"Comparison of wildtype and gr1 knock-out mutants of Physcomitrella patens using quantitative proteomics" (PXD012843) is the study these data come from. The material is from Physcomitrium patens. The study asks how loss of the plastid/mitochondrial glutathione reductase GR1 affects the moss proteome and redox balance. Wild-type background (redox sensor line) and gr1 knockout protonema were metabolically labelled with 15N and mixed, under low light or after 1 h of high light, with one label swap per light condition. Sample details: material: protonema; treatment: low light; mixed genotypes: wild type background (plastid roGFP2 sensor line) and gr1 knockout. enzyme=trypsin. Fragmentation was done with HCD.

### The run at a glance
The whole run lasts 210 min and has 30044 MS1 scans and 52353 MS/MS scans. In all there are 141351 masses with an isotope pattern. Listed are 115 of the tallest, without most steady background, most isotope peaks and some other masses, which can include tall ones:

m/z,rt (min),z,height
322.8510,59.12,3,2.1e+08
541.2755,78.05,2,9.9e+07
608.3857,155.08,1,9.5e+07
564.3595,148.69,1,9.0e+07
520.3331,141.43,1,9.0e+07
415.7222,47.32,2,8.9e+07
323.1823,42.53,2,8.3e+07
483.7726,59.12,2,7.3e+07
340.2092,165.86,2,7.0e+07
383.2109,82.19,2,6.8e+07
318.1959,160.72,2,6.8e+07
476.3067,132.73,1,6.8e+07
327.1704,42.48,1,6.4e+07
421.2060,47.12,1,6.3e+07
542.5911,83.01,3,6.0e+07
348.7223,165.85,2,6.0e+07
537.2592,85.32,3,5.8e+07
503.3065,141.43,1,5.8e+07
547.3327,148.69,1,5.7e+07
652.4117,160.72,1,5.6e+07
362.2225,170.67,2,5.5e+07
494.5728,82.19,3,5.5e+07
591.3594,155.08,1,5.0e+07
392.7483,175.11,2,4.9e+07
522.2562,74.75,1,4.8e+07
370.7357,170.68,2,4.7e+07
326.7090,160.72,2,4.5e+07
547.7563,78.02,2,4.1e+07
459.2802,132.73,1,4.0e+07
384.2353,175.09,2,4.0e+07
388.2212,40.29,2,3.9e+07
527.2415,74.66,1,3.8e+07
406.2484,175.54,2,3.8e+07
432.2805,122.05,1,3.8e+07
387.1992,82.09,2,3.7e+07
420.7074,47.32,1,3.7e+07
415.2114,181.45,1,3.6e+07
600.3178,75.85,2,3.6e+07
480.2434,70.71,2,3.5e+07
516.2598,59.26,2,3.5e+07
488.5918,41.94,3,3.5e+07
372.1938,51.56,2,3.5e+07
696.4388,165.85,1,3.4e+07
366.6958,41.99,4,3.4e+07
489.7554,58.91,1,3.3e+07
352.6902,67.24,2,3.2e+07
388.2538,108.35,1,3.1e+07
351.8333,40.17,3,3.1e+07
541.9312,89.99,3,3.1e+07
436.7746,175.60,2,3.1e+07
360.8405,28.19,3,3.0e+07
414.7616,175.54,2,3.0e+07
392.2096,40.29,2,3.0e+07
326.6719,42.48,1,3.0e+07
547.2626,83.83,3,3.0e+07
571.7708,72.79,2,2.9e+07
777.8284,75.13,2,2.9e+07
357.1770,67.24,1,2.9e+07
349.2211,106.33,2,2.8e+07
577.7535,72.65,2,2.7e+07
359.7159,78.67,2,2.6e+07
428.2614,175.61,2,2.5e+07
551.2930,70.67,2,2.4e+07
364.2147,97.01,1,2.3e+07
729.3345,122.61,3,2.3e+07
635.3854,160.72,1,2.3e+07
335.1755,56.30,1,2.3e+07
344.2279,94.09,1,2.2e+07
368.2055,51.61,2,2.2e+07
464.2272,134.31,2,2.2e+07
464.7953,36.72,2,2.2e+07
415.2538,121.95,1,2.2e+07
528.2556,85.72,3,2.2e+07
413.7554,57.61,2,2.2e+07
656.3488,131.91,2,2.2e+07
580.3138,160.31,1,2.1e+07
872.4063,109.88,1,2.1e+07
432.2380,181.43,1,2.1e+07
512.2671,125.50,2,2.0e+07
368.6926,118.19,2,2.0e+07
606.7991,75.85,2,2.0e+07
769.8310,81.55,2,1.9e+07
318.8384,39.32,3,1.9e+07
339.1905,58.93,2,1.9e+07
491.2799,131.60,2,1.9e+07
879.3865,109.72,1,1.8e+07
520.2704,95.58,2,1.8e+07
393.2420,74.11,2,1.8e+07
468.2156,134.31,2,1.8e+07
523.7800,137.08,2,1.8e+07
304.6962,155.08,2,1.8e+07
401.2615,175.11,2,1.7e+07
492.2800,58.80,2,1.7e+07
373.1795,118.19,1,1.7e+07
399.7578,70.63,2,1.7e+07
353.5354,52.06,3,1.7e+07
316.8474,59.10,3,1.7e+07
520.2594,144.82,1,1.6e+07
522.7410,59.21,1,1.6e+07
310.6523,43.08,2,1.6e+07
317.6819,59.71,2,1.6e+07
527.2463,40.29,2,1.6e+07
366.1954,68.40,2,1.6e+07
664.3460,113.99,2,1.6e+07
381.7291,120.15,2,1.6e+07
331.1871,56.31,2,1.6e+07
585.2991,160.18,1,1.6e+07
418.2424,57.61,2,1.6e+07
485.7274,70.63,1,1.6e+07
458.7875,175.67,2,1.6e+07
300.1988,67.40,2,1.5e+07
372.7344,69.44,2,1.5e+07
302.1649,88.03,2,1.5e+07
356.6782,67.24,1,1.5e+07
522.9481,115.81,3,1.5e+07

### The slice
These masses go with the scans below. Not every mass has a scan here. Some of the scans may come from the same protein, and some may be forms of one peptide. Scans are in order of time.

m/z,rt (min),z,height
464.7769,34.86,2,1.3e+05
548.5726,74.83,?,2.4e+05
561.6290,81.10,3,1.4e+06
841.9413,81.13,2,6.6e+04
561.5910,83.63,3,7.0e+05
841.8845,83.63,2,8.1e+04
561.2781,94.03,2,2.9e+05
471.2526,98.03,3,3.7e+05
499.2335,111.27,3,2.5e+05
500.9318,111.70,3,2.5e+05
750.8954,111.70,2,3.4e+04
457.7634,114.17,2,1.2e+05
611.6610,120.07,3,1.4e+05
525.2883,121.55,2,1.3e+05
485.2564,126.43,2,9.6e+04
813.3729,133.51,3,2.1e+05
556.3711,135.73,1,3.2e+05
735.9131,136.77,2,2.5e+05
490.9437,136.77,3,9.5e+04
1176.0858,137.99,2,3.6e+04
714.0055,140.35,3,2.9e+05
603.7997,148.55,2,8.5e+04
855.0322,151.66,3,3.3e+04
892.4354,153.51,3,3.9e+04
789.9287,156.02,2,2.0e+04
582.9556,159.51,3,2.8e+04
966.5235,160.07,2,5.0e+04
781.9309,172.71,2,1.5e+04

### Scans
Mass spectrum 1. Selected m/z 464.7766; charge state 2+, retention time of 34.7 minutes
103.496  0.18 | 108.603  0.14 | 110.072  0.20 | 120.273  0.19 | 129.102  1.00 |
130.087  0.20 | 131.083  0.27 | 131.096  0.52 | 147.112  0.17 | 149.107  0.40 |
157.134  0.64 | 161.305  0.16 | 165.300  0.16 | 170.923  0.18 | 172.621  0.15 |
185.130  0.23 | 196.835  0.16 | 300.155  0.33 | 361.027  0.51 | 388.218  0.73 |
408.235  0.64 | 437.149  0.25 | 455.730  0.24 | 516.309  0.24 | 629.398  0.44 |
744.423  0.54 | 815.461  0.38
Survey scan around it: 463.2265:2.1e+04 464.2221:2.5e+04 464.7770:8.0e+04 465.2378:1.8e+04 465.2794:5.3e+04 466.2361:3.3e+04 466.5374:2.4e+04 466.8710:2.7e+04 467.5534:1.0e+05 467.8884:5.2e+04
What each peak is: 147.11 (y1), 516.31 (y4), 629.40 (y5), 744.42 (y6), 815.46 (y7), 408.24 (y7^2+), 185.13 (b2), 300.16 (b3), 129.10 (y1-H2O), 130.09 (y1-NH3), 157.13 (a2)
Possible identities:
* IADLIQQK	very high
Source protein: Aspartate aminotransferase (LOC112289009, A0A2K1L8V8)

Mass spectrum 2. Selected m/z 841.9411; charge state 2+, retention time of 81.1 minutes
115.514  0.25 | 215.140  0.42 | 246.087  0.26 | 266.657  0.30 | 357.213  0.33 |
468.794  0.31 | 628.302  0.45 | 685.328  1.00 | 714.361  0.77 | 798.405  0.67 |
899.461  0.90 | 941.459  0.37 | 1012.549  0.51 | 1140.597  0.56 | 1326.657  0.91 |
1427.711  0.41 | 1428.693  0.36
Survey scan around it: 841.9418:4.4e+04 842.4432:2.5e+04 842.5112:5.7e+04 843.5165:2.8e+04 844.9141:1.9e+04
What each peak is: 628.30 (y5), 685.33 (y6), 798.41 (y7), 899.46 (y8), 1012.55 (y9), 1140.60 (y10), 1326.66 (y12), 1427.71 (y13), 714.36 (y13^2+), 357.21 (b4), 215.14 (IT internal)
Possible identities:
* AAITGEQLTIGSHEQK	very high
Source protein: 6-phosphogluconate dehydrogenase, decarboxylating (LOC112289741, A9U2X9)

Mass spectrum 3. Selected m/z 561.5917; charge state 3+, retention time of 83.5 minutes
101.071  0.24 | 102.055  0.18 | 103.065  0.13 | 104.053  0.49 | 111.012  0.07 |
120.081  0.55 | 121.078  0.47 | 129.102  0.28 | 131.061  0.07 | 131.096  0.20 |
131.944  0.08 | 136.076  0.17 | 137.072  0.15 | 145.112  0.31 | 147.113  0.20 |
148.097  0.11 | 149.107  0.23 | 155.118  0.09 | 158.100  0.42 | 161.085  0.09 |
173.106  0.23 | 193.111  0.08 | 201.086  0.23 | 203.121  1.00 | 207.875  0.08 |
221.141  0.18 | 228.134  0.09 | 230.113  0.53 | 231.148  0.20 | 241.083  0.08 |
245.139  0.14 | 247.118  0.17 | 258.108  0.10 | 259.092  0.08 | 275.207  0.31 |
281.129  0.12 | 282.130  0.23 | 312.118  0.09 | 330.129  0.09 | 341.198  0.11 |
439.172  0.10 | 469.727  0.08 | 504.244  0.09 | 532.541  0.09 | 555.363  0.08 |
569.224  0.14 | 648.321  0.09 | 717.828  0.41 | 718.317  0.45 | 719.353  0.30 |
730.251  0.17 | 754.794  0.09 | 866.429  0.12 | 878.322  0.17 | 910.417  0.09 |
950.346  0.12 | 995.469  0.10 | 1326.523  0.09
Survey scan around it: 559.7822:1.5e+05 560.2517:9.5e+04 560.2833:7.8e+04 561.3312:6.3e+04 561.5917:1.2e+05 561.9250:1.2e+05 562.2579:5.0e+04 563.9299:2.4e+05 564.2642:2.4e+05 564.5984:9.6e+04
What each peak is: 147.11 (y1), 275.21 (y2), 648.32 (y5), 719.35 (y6), 866.43 (y7), 995.47 (y8), 129.10 (y1-H2O), 717.83 (y12-H2O^2+), 718.32 (y12-NH3^2+), 203.12 (a2), 312.12 (EAE-H2O internal), 330.13 (EAE internal), 101.07 (immonium Q), 102.06 (immonium E), 104.05 (immonium M), 120.08 (immonium F)
Possible identities:
* MVQEAEEFAEEDKK	high
Source protein: Uncharacterized protein (LOC112288048, A9T7Y9)

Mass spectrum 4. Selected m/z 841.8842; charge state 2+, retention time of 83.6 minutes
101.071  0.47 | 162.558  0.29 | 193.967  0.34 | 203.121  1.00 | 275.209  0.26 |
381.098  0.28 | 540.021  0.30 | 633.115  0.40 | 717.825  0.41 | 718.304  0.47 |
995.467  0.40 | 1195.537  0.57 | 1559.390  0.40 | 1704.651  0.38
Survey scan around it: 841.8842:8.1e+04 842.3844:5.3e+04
What each peak is: 275.21 (y2), 995.47 (y8), 1195.54 (y10), 717.83 (y12-H2O^2+), 718.30 (y12-NH3^2+), 203.12 (a2), 101.07 (immonium Q)
Possible identities:
* MVQEAEEFAEEDKK	low
Source protein: Uncharacterized protein (LOC112288048, A9T7Y9), if the peptide is right

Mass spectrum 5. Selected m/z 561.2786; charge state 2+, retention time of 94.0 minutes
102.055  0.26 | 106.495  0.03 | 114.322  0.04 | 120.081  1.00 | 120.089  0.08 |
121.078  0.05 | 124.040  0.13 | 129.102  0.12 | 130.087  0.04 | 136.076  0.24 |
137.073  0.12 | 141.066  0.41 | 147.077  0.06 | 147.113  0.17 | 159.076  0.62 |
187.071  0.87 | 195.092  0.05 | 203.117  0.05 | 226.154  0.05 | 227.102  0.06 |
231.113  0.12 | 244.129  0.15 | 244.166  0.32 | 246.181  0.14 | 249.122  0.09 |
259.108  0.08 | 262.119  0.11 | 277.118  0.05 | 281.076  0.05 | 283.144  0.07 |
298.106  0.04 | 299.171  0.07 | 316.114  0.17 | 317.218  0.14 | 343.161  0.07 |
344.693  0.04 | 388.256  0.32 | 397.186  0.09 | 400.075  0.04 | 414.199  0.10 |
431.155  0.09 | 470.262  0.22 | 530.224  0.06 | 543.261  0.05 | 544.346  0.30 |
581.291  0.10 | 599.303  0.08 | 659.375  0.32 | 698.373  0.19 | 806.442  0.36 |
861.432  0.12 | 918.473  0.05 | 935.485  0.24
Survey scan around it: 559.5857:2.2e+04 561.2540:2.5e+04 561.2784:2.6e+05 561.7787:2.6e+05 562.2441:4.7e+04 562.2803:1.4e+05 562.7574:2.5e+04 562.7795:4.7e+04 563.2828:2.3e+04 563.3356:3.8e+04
What each peak is: 147.11 (y1), 246.18 (y2), 317.22 (y3), 388.26 (y4), 244.17 (y5^2+), 544.35 (y6), 659.38 (y7), 806.44 (y8), 935.49 (y9), 187.07 (b2), 316.11 (b3), 129.10 (y1-H2O), 130.09 (y1-NH3), 298.11 (b3-H2O), 159.08 (a2), 249.12 (EF-CO internal), 259.11 (EF-H2O internal), 277.12 (EF internal), 299.17 (GVAA internal), 343.16 (DGVA internal), 102.06 (immonium E), 120.08 (immonium F)
Possible identities:
* GEEFDGVAAVK	very high
Source protein: Delta(24)-sterol reductase (LOC112284728, A9SWY7)

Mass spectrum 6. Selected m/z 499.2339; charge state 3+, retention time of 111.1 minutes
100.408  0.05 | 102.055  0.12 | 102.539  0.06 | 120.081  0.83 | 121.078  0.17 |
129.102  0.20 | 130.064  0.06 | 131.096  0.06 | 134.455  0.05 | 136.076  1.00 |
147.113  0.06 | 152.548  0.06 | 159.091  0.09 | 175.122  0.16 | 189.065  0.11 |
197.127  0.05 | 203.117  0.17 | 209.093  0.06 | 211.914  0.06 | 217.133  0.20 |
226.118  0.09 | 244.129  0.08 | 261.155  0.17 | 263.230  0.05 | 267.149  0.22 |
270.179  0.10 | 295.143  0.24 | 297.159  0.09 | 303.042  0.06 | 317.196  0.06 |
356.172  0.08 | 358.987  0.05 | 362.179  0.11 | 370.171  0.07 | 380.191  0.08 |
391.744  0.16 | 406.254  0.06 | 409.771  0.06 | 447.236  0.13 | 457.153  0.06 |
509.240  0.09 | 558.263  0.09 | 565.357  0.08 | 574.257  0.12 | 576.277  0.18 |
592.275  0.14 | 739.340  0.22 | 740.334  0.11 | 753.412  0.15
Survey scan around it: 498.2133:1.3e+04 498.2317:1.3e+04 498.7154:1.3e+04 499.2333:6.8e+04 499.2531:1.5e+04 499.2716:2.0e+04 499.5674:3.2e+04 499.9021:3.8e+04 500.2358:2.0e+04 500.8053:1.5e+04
What each peak is: 147.11 (y1), 261.16 (y2), 447.24 (y3), 576.28 (y4), 739.34 (y5), 370.17 (y5^2+), 380.19 (b3), 509.24 (b4), 129.10 (y1-H2O), 244.13 (y2-NH3), 558.26 (y4-H2O), 362.18 (b3-H2O), 592.28 (b5-H2O), 102.06 (a1), 120.08 (immonium F), 136.08 (immonium Y), 159.09 (immonium W)
Possible identities:
* ELHETFYEWNK	very high
Source protein: a variant or close relative of 6-phosphogluconate dehydrogenase, decarboxylating (LOC112289741, A9U2X9)

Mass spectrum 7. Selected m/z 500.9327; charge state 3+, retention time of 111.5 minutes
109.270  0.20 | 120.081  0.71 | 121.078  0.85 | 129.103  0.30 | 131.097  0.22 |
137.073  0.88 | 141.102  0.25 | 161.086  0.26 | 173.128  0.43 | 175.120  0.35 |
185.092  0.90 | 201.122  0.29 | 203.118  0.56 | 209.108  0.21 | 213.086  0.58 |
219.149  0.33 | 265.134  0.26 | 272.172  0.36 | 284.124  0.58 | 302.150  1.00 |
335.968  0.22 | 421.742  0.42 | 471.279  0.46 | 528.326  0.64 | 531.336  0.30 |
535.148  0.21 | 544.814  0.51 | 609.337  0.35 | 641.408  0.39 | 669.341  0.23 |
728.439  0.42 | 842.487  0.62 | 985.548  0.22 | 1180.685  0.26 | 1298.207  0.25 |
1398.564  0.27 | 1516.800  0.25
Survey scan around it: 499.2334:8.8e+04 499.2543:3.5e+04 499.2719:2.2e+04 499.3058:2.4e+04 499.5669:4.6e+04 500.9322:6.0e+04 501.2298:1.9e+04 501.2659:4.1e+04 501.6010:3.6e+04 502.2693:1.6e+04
What each peak is: 175.12 (y1), 272.17 (y2), 528.33 (y4), 641.41 (y5), 728.44 (y6), 842.49 (y7), 421.74 (y7^2+), 471.28 (y8^2+), 544.81 (y9^2+), 609.34 (y10^2+), 213.09 (b2), 284.12 (b3), 185.09 (a2), 173.13 (SI-CO internal), 201.12 (SI internal), 120.08 (immonium F)
Possible identities:
* DPAEFVNSIQKPR	very high
Source protein: 6-phosphogluconate dehydrogenase, decarboxylating (LOC112289741, A9U2X9)

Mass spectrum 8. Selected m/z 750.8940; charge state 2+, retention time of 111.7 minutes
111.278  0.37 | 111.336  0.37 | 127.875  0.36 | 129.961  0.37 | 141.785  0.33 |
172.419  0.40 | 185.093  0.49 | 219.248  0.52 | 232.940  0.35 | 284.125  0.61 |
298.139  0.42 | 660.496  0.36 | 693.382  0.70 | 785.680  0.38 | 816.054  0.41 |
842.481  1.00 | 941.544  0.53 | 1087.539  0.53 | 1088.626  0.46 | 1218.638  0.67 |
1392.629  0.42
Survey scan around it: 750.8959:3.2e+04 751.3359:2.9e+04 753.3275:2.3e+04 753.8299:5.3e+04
What each peak is: 842.48 (y7), 941.54 (y8), 1088.63 (y9), 693.38 (y12^2+), 284.13 (b3), 185.09 (a2), 298.14 (PAE internal)
Possible identities:
* DPAEFVNSIQKPR	high
Source protein: 6-phosphogluconate dehydrogenase, decarboxylating (LOC112289741, A9U2X9)

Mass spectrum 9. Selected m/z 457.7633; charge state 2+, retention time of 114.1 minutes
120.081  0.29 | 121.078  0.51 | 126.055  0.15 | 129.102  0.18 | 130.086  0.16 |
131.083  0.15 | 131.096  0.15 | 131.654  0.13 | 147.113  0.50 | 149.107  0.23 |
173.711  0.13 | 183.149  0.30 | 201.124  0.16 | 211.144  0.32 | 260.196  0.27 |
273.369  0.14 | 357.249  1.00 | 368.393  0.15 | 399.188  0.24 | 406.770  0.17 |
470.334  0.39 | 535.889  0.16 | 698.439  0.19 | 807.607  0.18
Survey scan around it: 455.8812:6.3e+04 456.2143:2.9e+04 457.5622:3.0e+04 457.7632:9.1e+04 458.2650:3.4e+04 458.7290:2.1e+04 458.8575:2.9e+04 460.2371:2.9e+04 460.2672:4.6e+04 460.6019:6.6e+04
What each peak is: 147.11 (y1), 260.20 (y2), 357.25 (y3), 470.33 (y4), 698.44 (y6), 129.10 (y1-H2O), 130.09 (y1-NH3), 183.15 (LP-CO internal), 211.14 (LP internal)
Possible identities:
* ESDLLPIK	high
Source protein: Phospholipase D (LOC112275898, A9RI71)

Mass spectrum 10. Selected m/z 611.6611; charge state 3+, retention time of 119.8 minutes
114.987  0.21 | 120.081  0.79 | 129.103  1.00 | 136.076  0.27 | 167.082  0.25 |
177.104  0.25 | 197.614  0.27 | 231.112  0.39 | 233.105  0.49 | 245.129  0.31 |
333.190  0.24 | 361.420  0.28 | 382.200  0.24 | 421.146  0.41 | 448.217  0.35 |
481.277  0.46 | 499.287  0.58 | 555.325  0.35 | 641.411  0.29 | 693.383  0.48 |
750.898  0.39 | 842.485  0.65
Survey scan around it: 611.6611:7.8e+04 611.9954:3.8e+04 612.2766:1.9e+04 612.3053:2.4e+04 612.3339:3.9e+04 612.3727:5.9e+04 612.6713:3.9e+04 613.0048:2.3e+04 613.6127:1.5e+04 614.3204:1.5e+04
What each peak is: 641.41 (y5), 842.49 (y7), 693.38 (y12^2+), 750.90 (y13^2+), 333.19 (b3), 448.22 (b4), 177.10 (a2), 120.08 (immonium F)
Possible identities:
* GFKDPAEFVNSIQKPR	high
Source protein: 6-phosphogluconate dehydrogenase, decarboxylating (LOC112289741, A9U2X9)

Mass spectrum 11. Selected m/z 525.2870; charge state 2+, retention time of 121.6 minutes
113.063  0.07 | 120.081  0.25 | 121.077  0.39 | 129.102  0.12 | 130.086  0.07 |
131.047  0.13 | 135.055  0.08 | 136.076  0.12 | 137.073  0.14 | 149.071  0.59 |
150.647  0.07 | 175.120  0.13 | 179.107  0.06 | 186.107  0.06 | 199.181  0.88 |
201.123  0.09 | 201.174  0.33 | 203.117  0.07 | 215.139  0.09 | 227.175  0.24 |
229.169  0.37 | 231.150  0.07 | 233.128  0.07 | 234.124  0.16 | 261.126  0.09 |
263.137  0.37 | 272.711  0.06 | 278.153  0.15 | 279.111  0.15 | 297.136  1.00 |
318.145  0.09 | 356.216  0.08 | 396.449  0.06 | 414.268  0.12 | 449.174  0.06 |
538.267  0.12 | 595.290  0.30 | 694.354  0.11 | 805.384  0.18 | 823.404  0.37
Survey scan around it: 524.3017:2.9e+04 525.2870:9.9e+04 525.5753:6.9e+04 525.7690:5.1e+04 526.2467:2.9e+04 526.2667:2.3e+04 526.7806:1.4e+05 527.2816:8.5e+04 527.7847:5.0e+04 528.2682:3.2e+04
What each peak is: 278.15 (y2), 538.27 (y4), 595.29 (y5), 694.35 (y6), 823.40 (y7), 227.18 (b2), 356.22 (b3), 129.10 (y1-H2O), 130.09 (y1-NH3), 261.13 (y2-NH3), 805.38 (y7-H2O), 199.18 (a2), 318.15 (GPY internal), 136.08 (immonium Y)
Possible identities:
* LIEVGPYMK	very high
Source protein: Delta(24)-sterol reductase (LOC112284728, A9SWY7)

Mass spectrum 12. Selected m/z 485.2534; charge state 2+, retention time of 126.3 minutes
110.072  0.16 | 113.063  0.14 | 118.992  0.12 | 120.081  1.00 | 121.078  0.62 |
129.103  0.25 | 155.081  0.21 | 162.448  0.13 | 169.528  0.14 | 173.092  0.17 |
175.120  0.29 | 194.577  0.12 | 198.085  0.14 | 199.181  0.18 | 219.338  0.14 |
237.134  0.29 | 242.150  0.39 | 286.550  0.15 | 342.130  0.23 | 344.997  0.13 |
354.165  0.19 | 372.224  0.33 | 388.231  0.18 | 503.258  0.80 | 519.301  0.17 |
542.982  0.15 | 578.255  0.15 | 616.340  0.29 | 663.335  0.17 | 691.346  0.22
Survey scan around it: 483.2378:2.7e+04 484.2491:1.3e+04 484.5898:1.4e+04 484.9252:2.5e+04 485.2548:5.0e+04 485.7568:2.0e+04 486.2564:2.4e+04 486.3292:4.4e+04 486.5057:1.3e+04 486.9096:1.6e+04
What each peak is: 175.12 (y1), 388.23 (y3), 503.26 (y4), 616.34 (y5), 354.17 (b3)
Possible identities:
* (pyro)-QELIDNVR	very high
Source protein: 6-phosphogluconate dehydrogenase, decarboxylating (LOC112289741, A9U2X9)

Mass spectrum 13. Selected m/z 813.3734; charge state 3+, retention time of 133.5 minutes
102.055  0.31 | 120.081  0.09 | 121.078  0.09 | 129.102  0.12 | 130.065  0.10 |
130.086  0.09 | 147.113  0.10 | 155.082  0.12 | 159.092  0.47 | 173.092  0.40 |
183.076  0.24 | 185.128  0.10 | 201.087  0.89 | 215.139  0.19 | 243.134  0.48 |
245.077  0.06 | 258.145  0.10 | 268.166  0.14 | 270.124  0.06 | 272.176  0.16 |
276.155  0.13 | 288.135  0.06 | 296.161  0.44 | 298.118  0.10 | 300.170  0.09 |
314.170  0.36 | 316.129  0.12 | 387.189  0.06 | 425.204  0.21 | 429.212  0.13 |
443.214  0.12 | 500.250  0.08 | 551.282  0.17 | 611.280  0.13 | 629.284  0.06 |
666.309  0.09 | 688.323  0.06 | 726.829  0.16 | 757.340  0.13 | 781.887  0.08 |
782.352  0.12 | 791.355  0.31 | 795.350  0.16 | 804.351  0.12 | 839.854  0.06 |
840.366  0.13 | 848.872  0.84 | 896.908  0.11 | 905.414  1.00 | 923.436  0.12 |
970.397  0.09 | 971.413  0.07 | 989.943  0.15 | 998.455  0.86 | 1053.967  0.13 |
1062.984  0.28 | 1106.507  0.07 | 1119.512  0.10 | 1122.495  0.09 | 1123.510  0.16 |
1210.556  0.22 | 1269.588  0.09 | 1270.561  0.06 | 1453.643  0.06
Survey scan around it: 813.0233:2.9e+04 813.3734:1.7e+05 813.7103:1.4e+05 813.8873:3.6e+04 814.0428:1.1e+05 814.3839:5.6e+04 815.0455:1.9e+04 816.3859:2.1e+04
What each peak is: 147.11 (y1), 276.16 (y2), 551.28 (y4), 666.31 (y5), 795.35 (y6), 923.44 (y7), 1210.56 (y10), 726.83 (y12^2+), 791.36 (y13^2+), 848.87 (y14^2+), 905.41 (y15^2+), 998.46 (y16^2+), 1119.51 (y18^2+), 201.09 (b2), 314.17 (b3), 443.21 (b4), 629.28 (b5), 129.10 (y1-H2O), 130.09 (y1-NH3), 258.15 (y2-H2O), 387.19 (y3-NH3), 1106.51 (y9-NH3), 782.35 (y13-H2O^2+), 839.85 (y14-H2O^2+), 989.94 (y16-NH3^2+), 1053.97 (y17-H2O^2+), 183.08 (b2-H2O), 296.16 (b3-H2O), 425.20 (b4-H2O), 611.28 (b5-H2O), 102.06 (a1), 173.09 (a2), 185.13 (AL internal), 215.14 (LE-CO internal), 243.13 (LE internal), 245.08 (DE internal), 272.18 (WL-CO internal), 288.14 (EW-CO internal), 298.12 (EW-H2O internal), 300.17 (WL internal), 316.13 (EW internal), 429.21 (LEW internal), 500.25 (ALEW internal), 120.08 (immonium F), 159.09 (immonium W)
Possible identities:
* EALEWLDENQSAEKEDFQEK	very high
Source protein: Uncharacterized protein (LOC112288048, A9T7Y9)

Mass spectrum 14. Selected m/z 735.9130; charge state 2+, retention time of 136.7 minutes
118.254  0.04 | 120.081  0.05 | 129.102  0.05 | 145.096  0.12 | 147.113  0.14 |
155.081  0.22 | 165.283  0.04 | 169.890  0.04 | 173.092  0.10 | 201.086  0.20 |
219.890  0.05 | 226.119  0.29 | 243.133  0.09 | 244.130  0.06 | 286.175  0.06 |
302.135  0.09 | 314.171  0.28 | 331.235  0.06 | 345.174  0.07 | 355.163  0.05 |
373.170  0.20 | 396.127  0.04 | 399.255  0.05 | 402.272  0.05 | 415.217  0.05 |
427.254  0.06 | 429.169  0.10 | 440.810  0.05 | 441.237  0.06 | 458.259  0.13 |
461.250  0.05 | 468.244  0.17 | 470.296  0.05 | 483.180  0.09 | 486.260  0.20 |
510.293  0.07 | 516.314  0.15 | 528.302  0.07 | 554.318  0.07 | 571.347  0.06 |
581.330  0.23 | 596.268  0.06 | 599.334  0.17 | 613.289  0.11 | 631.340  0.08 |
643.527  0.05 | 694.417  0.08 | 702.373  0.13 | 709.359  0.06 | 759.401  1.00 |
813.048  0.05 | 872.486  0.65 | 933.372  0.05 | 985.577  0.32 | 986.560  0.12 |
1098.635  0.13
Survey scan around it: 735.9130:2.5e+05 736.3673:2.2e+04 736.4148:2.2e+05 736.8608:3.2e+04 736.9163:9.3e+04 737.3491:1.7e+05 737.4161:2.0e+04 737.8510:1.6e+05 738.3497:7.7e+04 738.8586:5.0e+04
What each peak is: 147.11 (y1), 331.24 (y3), 402.27 (y4), 516.31 (y5), 631.34 (y6), 702.37 (y7), 759.40 (y8), 872.49 (y9), 985.58 (y10), 1098.64 (y11), 173.09 (b2), 244.13 (b3), 373.17 (b4), 486.26 (b5), 599.33 (b6), 129.10 (y1-H2O), 155.08 (b2-H2O), 226.12 (b3-H2O), 355.16 (b4-H2O), 468.24 (b5-H2O), 581.33 (b6-H2O), 694.42 (b7-H2O), 145.10 (a2), 345.17 (a4), 458.26 (a5), 571.35 (a6), 201.09 (AE internal), 243.13 (EL internal), 302.14 (TAE internal), 314.17 (AEL internal), 415.22 (TAEL internal), 427.25 (AELL internal)
Possible identities:
* ATAELLLGADNAAIK	very high
Source protein: Aspartate aminotransferase (LOC112289009, A0A2K1L8V8)

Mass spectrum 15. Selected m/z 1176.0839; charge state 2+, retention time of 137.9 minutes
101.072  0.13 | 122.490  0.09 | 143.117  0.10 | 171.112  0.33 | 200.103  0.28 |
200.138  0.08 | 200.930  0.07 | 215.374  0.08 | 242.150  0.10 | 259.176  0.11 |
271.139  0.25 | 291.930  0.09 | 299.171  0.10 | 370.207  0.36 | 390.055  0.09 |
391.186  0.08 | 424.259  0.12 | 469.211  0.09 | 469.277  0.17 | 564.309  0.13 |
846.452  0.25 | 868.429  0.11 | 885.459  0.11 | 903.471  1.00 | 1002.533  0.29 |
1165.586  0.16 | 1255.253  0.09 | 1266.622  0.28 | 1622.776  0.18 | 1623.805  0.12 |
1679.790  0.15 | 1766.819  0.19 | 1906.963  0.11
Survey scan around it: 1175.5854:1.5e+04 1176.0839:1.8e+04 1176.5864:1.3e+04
What each peak is: 564.31 (y5), 846.45 (y9), 903.47 (y10), 1002.53 (y11), 1165.59 (y12), 1622.78 (y16), 1679.79 (y17), 1766.82 (y18), 171.11 (b2), 242.15 (b3), 370.21 (b4), 469.28 (b5), 143.12 (a2), 200.10 (AQ internal), 271.14 (AAQ internal), 299.17 (AQV internal), 101.07 (immonium Q)
Possible identities:
* VAAQVDSGPC(cam)VTYVGPGGAGNFVK via the M+1 peak	very high
Source protein: 6-phosphogluconate dehydrogenase, decarboxylating (LOC112289741, A9U2X9)

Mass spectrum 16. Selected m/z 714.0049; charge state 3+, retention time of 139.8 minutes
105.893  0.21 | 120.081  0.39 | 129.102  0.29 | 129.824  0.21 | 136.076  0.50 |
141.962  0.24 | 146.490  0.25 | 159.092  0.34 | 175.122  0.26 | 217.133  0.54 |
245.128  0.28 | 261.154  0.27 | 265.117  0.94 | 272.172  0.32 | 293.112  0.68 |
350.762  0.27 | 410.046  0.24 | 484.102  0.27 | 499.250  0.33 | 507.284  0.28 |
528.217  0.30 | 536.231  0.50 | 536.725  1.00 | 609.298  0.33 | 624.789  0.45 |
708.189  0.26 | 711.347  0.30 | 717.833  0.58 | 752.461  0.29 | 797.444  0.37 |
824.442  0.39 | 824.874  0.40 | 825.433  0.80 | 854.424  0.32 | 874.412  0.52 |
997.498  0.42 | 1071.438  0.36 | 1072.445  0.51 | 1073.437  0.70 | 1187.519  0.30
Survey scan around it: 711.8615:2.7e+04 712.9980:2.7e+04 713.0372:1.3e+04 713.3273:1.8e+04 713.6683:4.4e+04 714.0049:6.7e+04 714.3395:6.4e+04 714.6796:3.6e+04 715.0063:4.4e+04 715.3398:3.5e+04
What each peak is: 261.15 (y2), 609.30 (y5), 624.79 (y11^2+), 717.83 (y12^2+), 824.87 (y14^2+), 874.41 (y15^2+), 293.11 (b2), 129.10 (y1-H2O), 265.12 (a2), 120.08 (immonium F), 136.08 (immonium Y), 159.09 (immonium W)
Possible identities:
* EYVVDVWSGNHPFYQGNK via the M+1 peak	high
Source protein: Large ribosomal subunit protein bL31c (LOC112281585, A0A7I4DJV1)

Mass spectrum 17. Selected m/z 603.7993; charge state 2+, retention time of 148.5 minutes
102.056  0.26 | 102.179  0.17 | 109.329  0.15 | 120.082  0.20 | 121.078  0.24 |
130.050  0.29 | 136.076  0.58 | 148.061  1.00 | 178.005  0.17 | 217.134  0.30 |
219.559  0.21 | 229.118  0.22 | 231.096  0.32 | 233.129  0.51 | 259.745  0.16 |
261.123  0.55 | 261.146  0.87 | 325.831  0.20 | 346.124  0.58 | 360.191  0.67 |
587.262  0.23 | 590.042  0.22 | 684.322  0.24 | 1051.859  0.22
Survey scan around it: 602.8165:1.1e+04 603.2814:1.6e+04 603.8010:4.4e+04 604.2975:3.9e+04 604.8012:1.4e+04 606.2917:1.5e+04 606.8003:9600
What each peak is: 148.06 (y1), 261.15 (y2), 231.10 (b2), 346.12 (b3), 587.26 (b5), 684.32 (b6), 130.05 (y1-H2O), 229.12 (DL internal), 233.13 (PY-CO internal), 261.12 (PY internal), 360.19 (PYV internal), 102.06 (immonium E), 136.08 (immonium Y)
Possible identities:
* TEDLQPYVLE	very high
Source protein: Aspartate aminotransferase (LOC112289009, A0A2K1L8V8)

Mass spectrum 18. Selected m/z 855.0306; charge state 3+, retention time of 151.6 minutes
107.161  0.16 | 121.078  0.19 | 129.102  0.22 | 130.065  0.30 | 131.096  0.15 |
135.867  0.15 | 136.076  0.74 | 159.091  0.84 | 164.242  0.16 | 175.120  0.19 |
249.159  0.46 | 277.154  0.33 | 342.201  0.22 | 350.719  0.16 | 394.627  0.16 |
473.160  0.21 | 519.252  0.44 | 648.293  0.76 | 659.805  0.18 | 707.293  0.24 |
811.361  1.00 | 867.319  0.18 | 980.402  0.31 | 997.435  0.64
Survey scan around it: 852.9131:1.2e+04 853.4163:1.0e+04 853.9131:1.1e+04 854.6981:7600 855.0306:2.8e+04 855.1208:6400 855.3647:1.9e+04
What each peak is: 175.12 (y1), 519.25 (y4), 648.29 (y5), 811.36 (y6), 997.44 (y7), 277.15 (b2), 707.29 (b6), 867.32 (b7), 980.40 (b8), 249.16 (a2), 342.20 (IID internal), 136.08 (immonium Y), 159.09 (immonium W)
Possible identities:
* YLEEGDC(cam)IIDGGNEWYENTER via the M+1 peak	high
Source protein: 6-phosphogluconate dehydrogenase, decarboxylating (LOC112289741, A9U2X9)

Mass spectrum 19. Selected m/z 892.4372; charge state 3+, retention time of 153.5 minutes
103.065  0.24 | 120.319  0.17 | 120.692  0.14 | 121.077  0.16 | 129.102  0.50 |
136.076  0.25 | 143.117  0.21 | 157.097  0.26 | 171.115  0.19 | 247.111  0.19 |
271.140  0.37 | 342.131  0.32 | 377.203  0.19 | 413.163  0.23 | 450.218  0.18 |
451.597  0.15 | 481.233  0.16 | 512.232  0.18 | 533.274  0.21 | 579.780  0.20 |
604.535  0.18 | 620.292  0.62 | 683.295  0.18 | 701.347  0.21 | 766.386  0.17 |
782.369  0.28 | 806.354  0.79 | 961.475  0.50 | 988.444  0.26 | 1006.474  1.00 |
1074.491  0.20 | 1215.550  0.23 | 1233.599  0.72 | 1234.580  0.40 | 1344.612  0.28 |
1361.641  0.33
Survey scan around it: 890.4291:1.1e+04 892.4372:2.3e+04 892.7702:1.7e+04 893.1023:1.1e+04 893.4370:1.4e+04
What each peak is: 377.20 (y3), 620.29 (y6), 806.35 (y8), 1006.47 (y10), 1233.60 (y13), 1361.64 (y14), 766.39 (y16^2+), 157.10 (b2), 271.14 (b3), 683.30 (b7), 782.37 (b8), 1215.55 (b13), 988.44 (y10-H2O), 579.78 (y12-H2O^2+), 1344.61 (y14-NH3), 129.10 (a2), 143.12 (AV-CO internal), 171.12 (AV internal), 342.13 (PDE internal), 512.23 (PDEAV internal), 136.08 (immonium Y)
Possible identities:
* GVNPDEAVAYGAAVQGGILSGEGGEETK	high
Source protein: Uncharacterized protein (LOC112288048, A9T7Y9)

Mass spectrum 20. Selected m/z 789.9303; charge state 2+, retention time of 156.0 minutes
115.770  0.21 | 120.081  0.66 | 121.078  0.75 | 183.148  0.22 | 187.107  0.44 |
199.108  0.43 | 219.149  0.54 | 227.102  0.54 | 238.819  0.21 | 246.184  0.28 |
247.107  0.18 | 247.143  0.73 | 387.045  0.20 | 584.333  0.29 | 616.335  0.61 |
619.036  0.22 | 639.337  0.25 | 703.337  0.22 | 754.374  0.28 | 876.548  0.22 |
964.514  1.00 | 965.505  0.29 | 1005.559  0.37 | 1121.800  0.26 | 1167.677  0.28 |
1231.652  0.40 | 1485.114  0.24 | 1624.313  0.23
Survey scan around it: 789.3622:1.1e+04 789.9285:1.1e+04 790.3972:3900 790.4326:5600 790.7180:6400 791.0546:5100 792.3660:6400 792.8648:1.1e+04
What each peak is: 246.18 (y2), 1005.56 (y9), 1231.65 (y11), 616.34 (y11^2+), 247.14 (b2), 703.34 (b6), 584.33 (y11-CH4SO^2+), 219.15 (a2), 120.08 (immonium F)
Possible identities:
* VFTPEEISAM(ox)VLVK	high
Source protein: Uncharacterized protein (LOC112288048, A9T7Y9)

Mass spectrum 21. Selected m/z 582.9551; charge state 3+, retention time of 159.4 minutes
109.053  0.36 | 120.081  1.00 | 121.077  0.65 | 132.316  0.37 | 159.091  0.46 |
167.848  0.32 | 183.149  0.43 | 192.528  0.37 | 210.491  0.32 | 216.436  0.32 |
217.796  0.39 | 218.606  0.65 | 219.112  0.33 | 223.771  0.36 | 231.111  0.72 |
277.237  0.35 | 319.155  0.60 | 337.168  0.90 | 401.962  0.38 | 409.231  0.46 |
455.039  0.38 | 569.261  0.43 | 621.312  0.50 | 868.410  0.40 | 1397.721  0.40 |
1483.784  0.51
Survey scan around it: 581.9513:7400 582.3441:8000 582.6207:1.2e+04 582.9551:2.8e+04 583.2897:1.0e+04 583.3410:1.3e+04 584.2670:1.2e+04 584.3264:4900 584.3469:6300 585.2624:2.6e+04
What each peak is: 409.23 (y3), 569.26 (y4), 868.41 (y6), 621.31 (y9^2+), 120.08 (immonium F), 159.09 (immonium W)
Possible identities:
* EFEVYPIWLC(cam)PHR via the M+1 peak	high
Source protein: Delta(24)-sterol reductase (LOC112284728, A9SWY7)

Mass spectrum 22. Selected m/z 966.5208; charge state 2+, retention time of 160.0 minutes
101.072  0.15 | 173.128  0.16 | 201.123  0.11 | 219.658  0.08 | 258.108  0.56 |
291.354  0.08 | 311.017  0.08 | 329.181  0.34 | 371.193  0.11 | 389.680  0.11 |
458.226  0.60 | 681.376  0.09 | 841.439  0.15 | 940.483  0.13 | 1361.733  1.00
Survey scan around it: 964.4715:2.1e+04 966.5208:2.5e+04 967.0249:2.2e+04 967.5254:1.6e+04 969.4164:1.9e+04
What each peak is: 1361.73 (y12), 681.38 (y12^2+), 201.12 (b2), 329.18 (b3), 458.23 (b4), 173.13 (a2), 258.11 (QE internal), 371.19 (IQE internal), 101.07 (immonium Q)
Possible identities:
* SIQEIPTLETGEIVFQK	high
Source protein: Large ribosomal subunit protein bL31c (LOC112281585, A0A7I4DJV1)

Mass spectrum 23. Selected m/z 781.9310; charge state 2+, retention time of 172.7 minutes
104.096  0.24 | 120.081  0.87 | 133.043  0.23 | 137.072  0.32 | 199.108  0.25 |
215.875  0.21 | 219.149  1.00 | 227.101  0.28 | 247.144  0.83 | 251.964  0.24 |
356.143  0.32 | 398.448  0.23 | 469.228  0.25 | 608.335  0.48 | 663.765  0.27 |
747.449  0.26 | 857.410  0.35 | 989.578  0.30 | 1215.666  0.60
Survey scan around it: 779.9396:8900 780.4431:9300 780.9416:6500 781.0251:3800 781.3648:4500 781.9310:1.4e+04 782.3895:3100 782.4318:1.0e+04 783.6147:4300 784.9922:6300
Against scan 20, the neutral mass is about 16.00 Da lighter. Recurring here: scan 20's b2. Shifted by that mass, divided by the ion's charge: scan 20's y9 to 989.58, y11 to 1215.67, y11^2+ to 608.34.
What each peak is: 747.45 (y7), 989.58 (y9), 1215.67 (y11), 608.34 (y11^2+), 247.14 (b2), 219.15 (a2), 199.11 (TP internal), 227.10 (PE internal), 356.14 (PEE internal), 469.23 (PEEI internal), 120.08 (immonium F)
Possible identities:
* VFTPEEISAMVLVK	high
Source protein: Uncharacterized protein (LOC112288048, A9T7Y9)

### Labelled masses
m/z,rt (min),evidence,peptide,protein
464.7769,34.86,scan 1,IADLIQQK,Aspartate aminotransferase (A0A2K1L8V8)
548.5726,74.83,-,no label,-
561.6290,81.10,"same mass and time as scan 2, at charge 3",AAITGEQLTIGSHEQK,"6-phosphogluconate dehydrogenase, decarboxylating (A9U2X9)"
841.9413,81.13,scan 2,AAITGEQLTIGSHEQK,"6-phosphogluconate dehydrogenase, decarboxylating (A9U2X9)"
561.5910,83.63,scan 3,MVQEAEEFAEEDKK,Uncharacterized protein (A9T7Y9)
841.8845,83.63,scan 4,MVQEAEEFAEEDKK (uncertain),"Uncharacterized protein (A9T7Y9), if the peptide is right"
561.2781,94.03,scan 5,GEEFDGVAAVK,Delta(24)-sterol reductase (A9SWY7)
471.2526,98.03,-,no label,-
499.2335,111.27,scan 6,ELHETFYEWNK,"a variant or close relative of 6-phosphogluconate dehydrogenase, decarboxylating (A9U2X9)"
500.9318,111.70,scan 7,DPAEFVNSIQKPR,"6-phosphogluconate dehydrogenase, decarboxylating (A9U2X9)"
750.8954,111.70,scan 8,DPAEFVNSIQKPR,"6-phosphogluconate dehydrogenase, decarboxylating (A9U2X9)"
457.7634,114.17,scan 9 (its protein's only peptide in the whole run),ESDLLPIK,Phospholipase D (A9RI71) (rests on one peptide)
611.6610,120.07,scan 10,GFKDPAEFVNSIQKPR,"6-phosphogluconate dehydrogenase, decarboxylating (A9U2X9)"
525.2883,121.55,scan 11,LIEVGPYMK,Delta(24)-sterol reductase (A9SWY7)
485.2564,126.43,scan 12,(pyro)-QELIDNVR,"6-phosphogluconate dehydrogenase, decarboxylating (A9U2X9)"
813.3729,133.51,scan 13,EALEWLDENQSAEKEDFQEK,Uncharacterized protein (A9T7Y9)
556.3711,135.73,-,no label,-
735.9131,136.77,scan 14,ATAELLLGADNAAIK,Aspartate aminotransferase (A0A2K1L8V8)
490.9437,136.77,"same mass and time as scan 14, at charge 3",ATAELLLGADNAAIK,Aspartate aminotransferase (A0A2K1L8V8)
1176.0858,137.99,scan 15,VAAQVDSGPC(cam)VTYVGPGGAGNFVK via the M+1 peak,"6-phosphogluconate dehydrogenase, decarboxylating (A9U2X9)"
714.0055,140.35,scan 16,EYVVDVWSGNHPFYQGNK via the M+1 peak,Large ribosomal subunit protein bL31c (A0A7I4DJV1)
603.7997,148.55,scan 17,TEDLQPYVLE,Aspartate aminotransferase (A0A2K1L8V8)
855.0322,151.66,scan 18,YLEEGDC(cam)IIDGGNEWYENTER via the M+1 peak,"6-phosphogluconate dehydrogenase, decarboxylating (A9U2X9)"
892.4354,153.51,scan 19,GVNPDEAVAYGAAVQGGILSGEGGEETK,Uncharacterized protein (A9T7Y9)
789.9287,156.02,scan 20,VFTPEEISAM(ox)VLVK,Uncharacterized protein (A9T7Y9)
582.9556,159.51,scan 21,EFEVYPIWLC(cam)PHR via the M+1 peak,Delta(24)-sterol reductase (A9SWY7)
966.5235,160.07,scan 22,SIQEIPTLETGEIVFQK,Large ribosomal subunit protein bL31c (A0A7I4DJV1)
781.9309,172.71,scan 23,VFTPEEISAMVLVK,Uncharacterized protein (A9T7Y9)

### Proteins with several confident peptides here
- Scans 1, 14 and 17: 3 peptides of Aspartate aminotransferase (LOC112289009, A0A2K1L8V8). These scans cover residues 101-110, 140-154 and 260-267 of its 465 residues.
- Scans 2, 6, 7, 8, 10, 12, 15 and 18: 7 peptides of 6-phosphogluconate dehydrogenase, decarboxylating (LOC112289741, A9U2X9) or of its close relatives.
- Scans 3, 13, 19, 20 and 23: 4 peptides of Uncharacterized protein (LOC112288048, A9T7Y9). These scans cover residues 141-154, 389-416, 545-558 and 602-621 of its 662 residues. Scan 4 may belong here too.
- Scans 5, 11 and 21: 3 peptides of Delta(24)-sterol reductase (LOC112284728, A9SWY7). These scans cover residues 228-236, 414-426 and 472-482 of its 566 residues.
- Scans 16 and 22: 2 peptides of Large ribosomal subunit protein bL31c (LOC112281585, A0A7I4DJV1). These scans cover residues 119-136 and 158-174 of its 188 residues.